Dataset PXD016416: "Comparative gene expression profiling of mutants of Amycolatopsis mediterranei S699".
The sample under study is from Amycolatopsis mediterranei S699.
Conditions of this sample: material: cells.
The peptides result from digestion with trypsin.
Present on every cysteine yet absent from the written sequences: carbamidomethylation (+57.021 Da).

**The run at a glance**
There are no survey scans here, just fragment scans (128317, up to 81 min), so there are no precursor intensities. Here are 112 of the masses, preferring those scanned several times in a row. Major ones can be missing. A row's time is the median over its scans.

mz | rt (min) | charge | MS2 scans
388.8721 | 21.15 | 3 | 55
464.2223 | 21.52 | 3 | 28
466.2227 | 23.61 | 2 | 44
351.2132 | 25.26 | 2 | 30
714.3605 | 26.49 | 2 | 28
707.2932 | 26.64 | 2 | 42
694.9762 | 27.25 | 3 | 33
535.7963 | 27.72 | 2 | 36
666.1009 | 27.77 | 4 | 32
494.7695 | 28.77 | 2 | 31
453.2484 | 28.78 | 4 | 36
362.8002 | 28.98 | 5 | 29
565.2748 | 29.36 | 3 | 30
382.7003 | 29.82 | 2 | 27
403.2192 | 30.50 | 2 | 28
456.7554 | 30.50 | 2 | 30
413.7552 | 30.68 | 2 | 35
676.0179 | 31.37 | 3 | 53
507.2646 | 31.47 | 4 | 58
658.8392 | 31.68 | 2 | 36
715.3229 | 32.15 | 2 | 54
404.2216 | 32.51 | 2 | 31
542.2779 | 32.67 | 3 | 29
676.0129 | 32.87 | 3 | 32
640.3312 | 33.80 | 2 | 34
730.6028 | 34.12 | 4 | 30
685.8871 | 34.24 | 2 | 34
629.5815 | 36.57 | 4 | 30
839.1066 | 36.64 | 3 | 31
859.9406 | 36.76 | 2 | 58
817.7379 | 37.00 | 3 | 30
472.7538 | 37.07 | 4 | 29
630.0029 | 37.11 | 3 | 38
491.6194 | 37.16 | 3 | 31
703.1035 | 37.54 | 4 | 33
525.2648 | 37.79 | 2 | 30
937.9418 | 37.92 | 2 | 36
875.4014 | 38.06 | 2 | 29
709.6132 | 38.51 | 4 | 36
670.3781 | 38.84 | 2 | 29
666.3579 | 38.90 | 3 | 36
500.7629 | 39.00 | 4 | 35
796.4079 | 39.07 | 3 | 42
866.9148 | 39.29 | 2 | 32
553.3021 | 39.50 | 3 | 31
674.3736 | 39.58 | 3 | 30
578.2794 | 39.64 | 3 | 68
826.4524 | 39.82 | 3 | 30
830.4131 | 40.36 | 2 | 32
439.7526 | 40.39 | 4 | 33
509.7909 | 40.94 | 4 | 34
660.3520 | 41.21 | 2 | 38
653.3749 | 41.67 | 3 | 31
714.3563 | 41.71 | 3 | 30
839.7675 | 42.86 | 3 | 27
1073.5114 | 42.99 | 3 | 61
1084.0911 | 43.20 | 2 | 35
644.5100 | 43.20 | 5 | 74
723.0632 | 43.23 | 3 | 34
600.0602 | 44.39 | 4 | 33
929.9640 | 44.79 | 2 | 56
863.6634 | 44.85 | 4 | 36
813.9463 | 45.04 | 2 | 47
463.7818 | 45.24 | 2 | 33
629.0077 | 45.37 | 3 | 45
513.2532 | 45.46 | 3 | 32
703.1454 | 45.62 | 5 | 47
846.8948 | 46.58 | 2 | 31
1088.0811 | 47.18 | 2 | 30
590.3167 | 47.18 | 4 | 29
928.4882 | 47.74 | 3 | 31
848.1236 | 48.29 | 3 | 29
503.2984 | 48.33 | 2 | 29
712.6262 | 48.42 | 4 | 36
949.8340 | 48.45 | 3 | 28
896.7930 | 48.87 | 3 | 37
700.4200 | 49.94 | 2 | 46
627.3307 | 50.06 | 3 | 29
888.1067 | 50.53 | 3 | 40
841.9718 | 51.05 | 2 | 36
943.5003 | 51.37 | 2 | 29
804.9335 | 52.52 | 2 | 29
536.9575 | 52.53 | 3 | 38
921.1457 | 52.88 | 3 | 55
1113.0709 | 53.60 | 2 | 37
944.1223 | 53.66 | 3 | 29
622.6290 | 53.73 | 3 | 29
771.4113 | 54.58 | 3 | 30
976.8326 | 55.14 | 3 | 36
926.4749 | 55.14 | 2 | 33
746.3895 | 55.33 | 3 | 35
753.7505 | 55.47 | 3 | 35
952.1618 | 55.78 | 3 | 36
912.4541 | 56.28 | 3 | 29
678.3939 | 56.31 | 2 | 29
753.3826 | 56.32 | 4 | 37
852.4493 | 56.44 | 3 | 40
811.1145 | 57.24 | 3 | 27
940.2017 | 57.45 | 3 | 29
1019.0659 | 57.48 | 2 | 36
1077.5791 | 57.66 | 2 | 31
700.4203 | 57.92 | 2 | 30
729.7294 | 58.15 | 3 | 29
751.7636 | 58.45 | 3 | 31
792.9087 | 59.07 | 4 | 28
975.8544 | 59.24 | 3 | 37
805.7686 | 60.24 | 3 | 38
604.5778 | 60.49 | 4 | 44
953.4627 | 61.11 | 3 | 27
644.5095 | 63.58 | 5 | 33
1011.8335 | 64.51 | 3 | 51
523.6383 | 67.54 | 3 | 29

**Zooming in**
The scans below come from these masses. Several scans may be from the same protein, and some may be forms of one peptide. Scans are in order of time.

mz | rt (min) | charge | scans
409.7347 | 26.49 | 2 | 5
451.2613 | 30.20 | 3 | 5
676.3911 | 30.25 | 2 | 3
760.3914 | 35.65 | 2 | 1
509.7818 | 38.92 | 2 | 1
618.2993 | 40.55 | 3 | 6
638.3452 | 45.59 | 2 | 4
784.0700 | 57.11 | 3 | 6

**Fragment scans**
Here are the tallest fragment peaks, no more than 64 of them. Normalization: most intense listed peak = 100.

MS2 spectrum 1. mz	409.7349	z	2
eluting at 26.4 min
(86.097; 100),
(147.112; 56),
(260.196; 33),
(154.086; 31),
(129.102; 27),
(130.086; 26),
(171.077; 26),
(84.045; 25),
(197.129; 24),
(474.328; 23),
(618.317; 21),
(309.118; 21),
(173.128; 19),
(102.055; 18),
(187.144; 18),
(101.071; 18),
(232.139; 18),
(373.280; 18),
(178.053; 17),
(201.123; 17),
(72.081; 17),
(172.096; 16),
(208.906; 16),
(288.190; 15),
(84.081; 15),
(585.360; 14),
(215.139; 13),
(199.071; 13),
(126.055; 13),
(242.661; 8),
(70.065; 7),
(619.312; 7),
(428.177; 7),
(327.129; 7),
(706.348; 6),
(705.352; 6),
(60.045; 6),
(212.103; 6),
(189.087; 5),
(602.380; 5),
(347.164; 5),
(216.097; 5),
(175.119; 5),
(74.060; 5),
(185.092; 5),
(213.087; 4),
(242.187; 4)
Matched peaks: 147.112: y1, 260.196: y2, 373.280: y3, 474.328: y4, 602.380: y5, 129.102: y1-H2O, 130.086: y1-NH3, 242.187: y2-H2O, 585.360: y5-NH3, 199.071: b2-H2O, 327.129: b3-H2O, 428.177: b4-H2O, 102.055: a1, 189.087: a2, 187.144: int(TL-CO), 197.129: int(TL-H2O), 215.139: int(TL), 216.097: int(SQ), 60.045: imm S, 74.060: imm T, 84.045: imm E-H2O, 84.081: imm K-NH3, 86.097: imm L/I, 101.071: imm Q
Ranking: {"ESQTLLK": "secure"}

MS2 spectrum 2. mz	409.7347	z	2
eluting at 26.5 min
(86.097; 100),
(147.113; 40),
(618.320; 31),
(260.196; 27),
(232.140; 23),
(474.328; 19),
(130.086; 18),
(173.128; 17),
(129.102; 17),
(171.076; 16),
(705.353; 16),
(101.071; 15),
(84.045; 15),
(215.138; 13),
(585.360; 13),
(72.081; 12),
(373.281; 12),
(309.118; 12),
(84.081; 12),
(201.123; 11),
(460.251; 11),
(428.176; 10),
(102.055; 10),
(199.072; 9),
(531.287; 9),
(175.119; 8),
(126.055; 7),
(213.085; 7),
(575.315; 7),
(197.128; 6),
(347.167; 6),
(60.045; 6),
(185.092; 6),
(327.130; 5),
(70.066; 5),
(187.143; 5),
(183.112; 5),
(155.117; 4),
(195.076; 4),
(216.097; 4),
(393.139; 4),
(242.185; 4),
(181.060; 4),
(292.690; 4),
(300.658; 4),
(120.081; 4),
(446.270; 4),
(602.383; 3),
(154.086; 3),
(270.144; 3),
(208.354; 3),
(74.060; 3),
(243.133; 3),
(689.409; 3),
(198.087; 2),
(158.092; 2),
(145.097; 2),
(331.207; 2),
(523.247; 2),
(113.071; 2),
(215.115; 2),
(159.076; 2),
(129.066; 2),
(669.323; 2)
Same precursor as scan 1 and at about the same time. Shared peaks include that scan's y1, y2, y3, y4 and y5.
Matched peaks: 147.113: y1, 260.196: y2, 373.281: y3, 474.328: y4, 602.383: y5, 129.102: y1-H2O, 130.086: y1-NH3, 242.185: y2-H2O, 585.360: y5-NH3, 292.690: y5-H2O(2+), 199.072: b2-H2O, 327.130: b3-H2O, 428.176: b4-H2O, 102.055: a1, 187.143: int(TL-CO), 197.128: int(TL-H2O), 198.087: int(SQ-H2O), 215.138: int(TL), 216.097: int(SQ), 60.045: imm S, 74.060: imm T, 84.045: imm E-H2O, 84.081: imm K-NH3, 86.097: imm L/I, 101.071: imm Q
Ranking: {"ESQTLLK": "secure"}
Probably co-isolated: LSSALDGR, charge 2, m/z 409.72; its peaks: 175.119: y1, 201.123: b2, 232.140: y2, 347.167: y3, 460.251: y4, 531.287: y5, 618.320: y6, 705.353: y7

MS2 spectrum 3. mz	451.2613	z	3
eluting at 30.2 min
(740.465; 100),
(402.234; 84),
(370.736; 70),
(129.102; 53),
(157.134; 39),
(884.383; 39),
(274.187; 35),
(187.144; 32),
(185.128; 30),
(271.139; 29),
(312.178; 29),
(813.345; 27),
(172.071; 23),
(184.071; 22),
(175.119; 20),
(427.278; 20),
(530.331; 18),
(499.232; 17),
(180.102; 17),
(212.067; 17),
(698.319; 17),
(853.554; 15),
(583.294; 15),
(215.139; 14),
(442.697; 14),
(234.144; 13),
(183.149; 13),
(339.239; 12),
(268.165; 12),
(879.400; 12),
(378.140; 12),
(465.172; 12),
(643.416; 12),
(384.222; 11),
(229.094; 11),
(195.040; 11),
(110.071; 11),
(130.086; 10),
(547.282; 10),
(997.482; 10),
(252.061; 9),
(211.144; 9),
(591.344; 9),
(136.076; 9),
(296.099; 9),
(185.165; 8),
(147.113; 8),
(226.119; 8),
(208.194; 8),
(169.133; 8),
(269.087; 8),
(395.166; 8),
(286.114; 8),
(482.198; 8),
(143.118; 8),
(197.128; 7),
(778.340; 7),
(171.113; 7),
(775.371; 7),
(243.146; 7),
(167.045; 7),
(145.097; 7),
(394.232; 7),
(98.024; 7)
Matched peaks: 147.113: y1, 234.144: y2, 402.234: y4, 530.331: y5, 643.416: y6, 740.465: y7, 370.736: y7(2+), 853.554: y8, 427.278: y8(2+), 229.094: b2, 286.114: b3, 129.102: y1-H2O, 130.086: y1-NH3, 384.222: y4-H2O, 212.067: b2-NH3, 269.087: b3-NH3, 482.198: b5-NH3, 271.139: int(GNV), 339.239: int(PLK)
Ranking: {"NNGNVLPLKPASK": "secure"}
Probably co-isolated: LAATLADDGHDVR, charge 3, m/z 451.90; its peaks: 175.119: y1, 185.128: b2, 274.187: y2, 583.294: y5, 698.319: y6, 813.345: y7, 884.383: y8

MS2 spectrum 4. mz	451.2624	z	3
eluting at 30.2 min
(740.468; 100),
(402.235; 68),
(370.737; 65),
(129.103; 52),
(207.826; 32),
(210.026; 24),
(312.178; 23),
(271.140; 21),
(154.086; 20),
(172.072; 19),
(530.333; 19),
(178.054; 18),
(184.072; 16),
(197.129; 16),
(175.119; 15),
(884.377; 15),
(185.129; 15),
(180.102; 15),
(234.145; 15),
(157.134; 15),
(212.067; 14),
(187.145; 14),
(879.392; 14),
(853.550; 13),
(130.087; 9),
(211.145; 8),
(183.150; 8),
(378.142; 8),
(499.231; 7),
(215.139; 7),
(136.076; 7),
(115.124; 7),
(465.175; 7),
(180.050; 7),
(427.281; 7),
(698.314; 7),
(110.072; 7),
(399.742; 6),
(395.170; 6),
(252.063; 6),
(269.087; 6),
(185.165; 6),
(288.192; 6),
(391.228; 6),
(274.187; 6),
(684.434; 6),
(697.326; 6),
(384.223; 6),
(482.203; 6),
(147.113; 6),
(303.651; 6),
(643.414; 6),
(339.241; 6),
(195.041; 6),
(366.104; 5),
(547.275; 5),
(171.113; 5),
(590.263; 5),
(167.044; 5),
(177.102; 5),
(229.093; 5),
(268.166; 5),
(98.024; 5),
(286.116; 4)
Same precursor as scan 3 and at about the same time. Shared peaks include that scan's y2, y4, y5, y6, y7, y7(2+), y8 and y8(2+).
Matched peaks: 147.113: y1, 234.145: y2, 402.235: y4, 530.333: y5, 643.414: y6, 740.468: y7, 370.737: y7(2+), 853.550: y8, 427.281: y8(2+), 229.093: b2, 286.116: b3, 499.231: b5, 129.103: y1-H2O, 130.087: y1-NH3, 384.223: y4-H2O, 212.067: b2-NH3, 269.087: b3-NH3, 482.203: b5-NH3, 172.072: int(NG), 183.150: int(LP-CO), 211.145: int(LP), 271.140: int(GNV), 339.241: int(PLK)
Ranking: {"NNGNVLPLKPASK": "secure"}

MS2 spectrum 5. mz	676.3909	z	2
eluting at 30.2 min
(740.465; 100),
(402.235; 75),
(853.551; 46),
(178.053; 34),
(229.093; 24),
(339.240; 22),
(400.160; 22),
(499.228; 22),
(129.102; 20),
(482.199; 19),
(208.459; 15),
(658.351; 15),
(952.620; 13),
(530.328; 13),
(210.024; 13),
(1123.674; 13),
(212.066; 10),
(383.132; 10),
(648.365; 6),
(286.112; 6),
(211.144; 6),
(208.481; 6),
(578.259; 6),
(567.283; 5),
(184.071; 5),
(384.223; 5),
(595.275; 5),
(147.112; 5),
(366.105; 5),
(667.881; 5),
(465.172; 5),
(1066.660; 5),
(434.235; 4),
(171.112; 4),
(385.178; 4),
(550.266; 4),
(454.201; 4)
The same neutral mass as scan 4, in a different charge state and at about the same time. Shared peaks include that scan's b2, b3, b5, y1, y4, y5, y7 and y8.
Matched peaks: 147.112: y1, 402.235: y4, 530.328: y5, 740.465: y7, 853.551: y8, 952.620: y9, 1066.660: y10, 1123.674: y11, 229.093: b2, 286.112: b3, 400.160: b4, 499.228: b5, 129.102: y1-H2O, 384.223: y4-H2O, 212.066: b2-NH3, 383.132: b4-NH3, 482.199: b5-NH3, 595.275: b6-NH3, 667.881: p-NH3(2+), 211.144: int(LP), 339.240: int(PLK)
Ranking: {"NNGNVLPLKPASK": "secure"}

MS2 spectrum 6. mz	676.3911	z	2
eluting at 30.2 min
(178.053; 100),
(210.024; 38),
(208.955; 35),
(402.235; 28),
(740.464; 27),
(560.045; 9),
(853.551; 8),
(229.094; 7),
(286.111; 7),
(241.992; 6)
The same precursor as scan 5 and at about the same time. Shared peaks include that scan's b2, b3, y4, y7 and y8.
Matched peaks: 402.235: y4, 740.464: y7, 853.551: y8, 229.094: b2, 286.111: b3
Ranking: {"NNGNVLPLKPASK": "probable"}

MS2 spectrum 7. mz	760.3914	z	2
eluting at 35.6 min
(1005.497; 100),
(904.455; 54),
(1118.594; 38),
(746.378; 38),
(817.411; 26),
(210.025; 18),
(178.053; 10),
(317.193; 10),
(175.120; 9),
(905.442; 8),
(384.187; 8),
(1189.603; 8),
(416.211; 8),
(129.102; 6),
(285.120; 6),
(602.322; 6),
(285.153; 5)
Matched peaks: 175.120: y1, 317.193: y3, 602.322: y6, 746.378: y8, 817.411: y9, 904.455: y10, 1005.497: y11, 1118.594: y12, 1189.603: y13, 384.187: b5-H2O, 129.102: a2
Ranking: {"VGSSALTSAGSGLDAAR": "secure"}

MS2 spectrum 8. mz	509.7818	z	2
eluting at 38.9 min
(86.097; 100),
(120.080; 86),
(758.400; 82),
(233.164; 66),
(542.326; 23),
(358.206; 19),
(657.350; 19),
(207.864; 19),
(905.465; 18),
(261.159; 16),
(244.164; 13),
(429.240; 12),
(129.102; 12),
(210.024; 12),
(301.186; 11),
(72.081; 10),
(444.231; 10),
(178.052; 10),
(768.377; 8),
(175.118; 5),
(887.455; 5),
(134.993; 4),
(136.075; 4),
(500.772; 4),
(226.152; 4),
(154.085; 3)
Matched peaks: 244.164: y2, 301.186: y3, 358.206: y4, 429.240: y5, 542.326: y6, 657.350: y7, 758.400: y8, 905.465: y9, 261.159: b2, 129.102: y1-H2O, 226.152: y2-H2O, 887.455: y9-H2O, 444.231: y9-H2O(2+), 233.164: a2, 500.772: p-H2O(2+), 86.097: imm L/I, 120.080: imm F
Ranking: {"LFTDLAGGPK": "secure"}

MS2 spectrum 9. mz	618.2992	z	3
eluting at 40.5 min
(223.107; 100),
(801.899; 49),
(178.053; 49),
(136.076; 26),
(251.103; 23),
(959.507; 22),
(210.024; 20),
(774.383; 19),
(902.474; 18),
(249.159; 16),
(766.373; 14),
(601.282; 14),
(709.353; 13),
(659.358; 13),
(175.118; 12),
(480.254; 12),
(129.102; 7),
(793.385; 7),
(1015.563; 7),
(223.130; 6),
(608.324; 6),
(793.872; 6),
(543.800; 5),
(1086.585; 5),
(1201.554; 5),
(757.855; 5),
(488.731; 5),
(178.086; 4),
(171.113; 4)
Matched peaks: 175.118: y1, 659.358: y5, 774.383: y6, 902.474: y7, 1015.563: y8, 1086.585: y9, 543.800: y9(2+), 608.324: y10(2+), 709.353: y12(2+), 766.373: y13(2+), 801.899: y14(2+), 251.103: b2, 757.855: y13-NH3(2+), 793.385: y14-NH3(2+), 223.107: a2, 136.076: imm Y
Ranking: {"SYANSDEALKDNWLAR": "secure"}

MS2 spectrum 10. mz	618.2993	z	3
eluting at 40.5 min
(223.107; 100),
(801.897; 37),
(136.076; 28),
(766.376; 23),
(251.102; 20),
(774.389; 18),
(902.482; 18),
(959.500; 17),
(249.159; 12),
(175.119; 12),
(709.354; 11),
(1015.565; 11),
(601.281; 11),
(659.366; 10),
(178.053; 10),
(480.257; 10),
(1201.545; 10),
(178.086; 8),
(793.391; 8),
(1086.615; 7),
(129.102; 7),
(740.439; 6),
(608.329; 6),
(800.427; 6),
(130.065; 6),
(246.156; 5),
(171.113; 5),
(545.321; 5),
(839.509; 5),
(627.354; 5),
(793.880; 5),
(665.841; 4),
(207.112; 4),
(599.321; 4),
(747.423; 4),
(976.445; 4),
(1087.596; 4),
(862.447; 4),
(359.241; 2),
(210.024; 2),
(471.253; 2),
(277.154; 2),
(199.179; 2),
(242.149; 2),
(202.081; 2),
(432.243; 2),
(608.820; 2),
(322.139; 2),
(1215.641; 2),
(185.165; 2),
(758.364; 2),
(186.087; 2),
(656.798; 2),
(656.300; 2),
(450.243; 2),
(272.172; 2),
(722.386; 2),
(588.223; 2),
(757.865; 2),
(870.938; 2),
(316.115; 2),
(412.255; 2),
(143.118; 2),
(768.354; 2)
The same precursor as scan 9 and at about the same time. Recurring here: that scan's y5, y6, y7, y8, y10(2+), y12(2+), y13(2+) and y14(2+).
Matched peaks: 175.119: y1, 246.156: y2, 359.241: y3, 545.321: y4, 659.366: y5, 774.389: y6, 902.482: y7, 1015.565: y8, 1086.615: y9, 1215.641: y10, 608.329: y10(2+), 665.841: y11(2+), 709.354: y12(2+), 766.376: y13(2+), 801.897: y14(2+), 251.102: b2, 322.139: b3, 599.321: y10-H2O(2+), 757.865: y13-NH3(2+), 793.391: y14-NH3(2+), 223.107: a2, 186.087: int(AN), 202.081: int(NS), 316.115: int(DEA), 471.253: int(LKDN), 136.076: imm Y, 758.364: y13-NH3(2+) isotope
Ranking: {"SYANSDEALKDNWLAR": "secure"}
Probably co-isolated: IYPDTTILDGK, charge 2, m/z 618.33; its peaks: 277.154: b2, 432.243: y4, 747.423: y7, 862.447: y8, 959.500: y9

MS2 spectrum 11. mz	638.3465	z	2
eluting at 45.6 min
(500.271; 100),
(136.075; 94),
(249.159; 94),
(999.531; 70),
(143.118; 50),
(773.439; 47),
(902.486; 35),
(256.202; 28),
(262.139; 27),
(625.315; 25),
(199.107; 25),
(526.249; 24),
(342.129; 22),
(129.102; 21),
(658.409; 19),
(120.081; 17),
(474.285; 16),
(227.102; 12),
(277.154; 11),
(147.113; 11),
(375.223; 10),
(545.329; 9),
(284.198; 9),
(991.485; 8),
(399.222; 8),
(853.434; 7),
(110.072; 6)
Matched peaks: 147.113: y1, 262.139: y2, 375.223: y3, 474.285: y4, 545.329: y5, 658.409: y6, 773.439: y7, 902.486: y8, 999.531: y9, 500.271: y9(2+), 277.154: b2, 129.102: y1-H2O, 249.159: a2, 199.107: int(PE-CO), 227.102: int(PE), 284.198: int(LAV), 342.129: int(PED), 399.222: int(DLAV), 526.249: int(PEDLA), 625.315: int(PEDLAV), 136.075: imm Y
Ranking: {"LYPEDLAVLDK": "secure"}

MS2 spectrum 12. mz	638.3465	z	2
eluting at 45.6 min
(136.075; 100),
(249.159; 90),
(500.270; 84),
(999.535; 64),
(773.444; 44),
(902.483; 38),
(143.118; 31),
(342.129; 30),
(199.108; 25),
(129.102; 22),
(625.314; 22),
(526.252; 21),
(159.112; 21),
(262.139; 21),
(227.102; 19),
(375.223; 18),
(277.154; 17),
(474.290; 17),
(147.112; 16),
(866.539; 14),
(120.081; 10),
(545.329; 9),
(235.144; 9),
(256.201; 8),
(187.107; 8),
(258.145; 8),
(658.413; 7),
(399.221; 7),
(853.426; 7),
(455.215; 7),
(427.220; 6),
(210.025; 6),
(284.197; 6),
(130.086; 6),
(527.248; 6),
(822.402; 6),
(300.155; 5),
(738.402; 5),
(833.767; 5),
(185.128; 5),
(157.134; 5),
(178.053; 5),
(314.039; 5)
Same precursor as scan 11 and at about the same time. Shared peaks include that scan's y3, y4, y5, y6, y7, y8, y9 and y9(2+).
Matched peaks: 147.112: y1, 262.139: y2, 375.223: y3, 474.290: y4, 545.329: y5, 658.413: y6, 773.444: y7, 902.483: y8, 999.535: y9, 500.270: y9(2+), 277.154: b2, 129.102: y1-H2O, 130.086: y1-NH3, 249.159: a2, 157.134: int(LA-CO), 185.128: int(LA), 199.108: int(PE-CO), 227.102: int(PE), 284.197: int(LAV), 300.155: int(DLA), 342.129: int(PED), 399.221: int(DLAV), 455.215: int(PEDL), 526.252: int(PEDLA), 625.314: int(PEDLAV), 136.075: imm Y
Ranking: {"LYPEDLAVLDK": "secure"}

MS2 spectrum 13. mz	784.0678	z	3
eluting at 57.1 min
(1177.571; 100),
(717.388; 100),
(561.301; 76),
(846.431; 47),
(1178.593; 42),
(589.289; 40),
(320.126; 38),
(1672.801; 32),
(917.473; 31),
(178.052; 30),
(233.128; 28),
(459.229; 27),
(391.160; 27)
Matched peaks: 561.301: y5, 717.388: y7, 846.431: y8, 917.473: y9, 459.229: y9(2+), 1177.571: y11, 589.289: y11(2+), 320.126: b3, 391.160: b4, 1672.801: b17-H2O
Ranking: {"GFDAVIAVIGETPYAEGVGDLTR": "probable"}

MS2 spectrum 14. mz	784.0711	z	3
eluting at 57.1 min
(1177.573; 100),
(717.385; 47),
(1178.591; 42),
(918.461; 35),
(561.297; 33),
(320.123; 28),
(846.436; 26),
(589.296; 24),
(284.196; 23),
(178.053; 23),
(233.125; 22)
The same precursor as scan 13 and at about the same time. Shared peaks include scan 13's b3, y5, y7, y8, y11 and y11(2+).
Matched peaks: 561.297: y5, 717.385: y7, 846.436: y8, 1177.573: y11, 589.296: y11(2+), 320.123: b3, 284.196: int(AVI)
Ranking: {"GFDAVIAVIGETPYAEGVGDLTR": "uncertain"}

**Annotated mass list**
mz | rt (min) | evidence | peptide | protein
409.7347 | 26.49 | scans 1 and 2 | ESQTLLK | Beta-glucosidase (A0A9R0P4S3)
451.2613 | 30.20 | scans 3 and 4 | NNGNVLPLKPASK | Beta-glucosidase (A0A9R0P4S3)
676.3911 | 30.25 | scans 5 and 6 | NNGNVLPLKPASK | Beta-glucosidase (A0A9R0P4S3)
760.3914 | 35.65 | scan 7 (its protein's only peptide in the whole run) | VGSSALTSAGSGLDAAR | proB (rests on one peptide)
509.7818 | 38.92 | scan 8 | LFTDLAGGPK | Beta-glucosidase (A0A9R0P4S3)
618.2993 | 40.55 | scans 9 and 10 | SYANSDEALKDNWLAR | Beta-glucosidase (A0A9R0P4S3)
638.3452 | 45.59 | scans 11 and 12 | LYPEDLAVLDK | Beta-glucosidase (A0A9R0P4S3)
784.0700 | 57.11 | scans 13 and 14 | GFDAVIAVIGETPYAEGVGDLTR | Beta-glucosidase (A0A9R0P4S3)

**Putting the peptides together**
- Scans 1, 2, 3, 4, 5, 6, 8, 9, 10, 11, 12 and 13: 6 peptides of Beta-glucosidase (RAM_38915, A0A9R0P4S3). These scans cover residues 414-429, 434-453, 516-538, 546-556 and 796-805 of its 862 residues. Scan 14 may belong here too.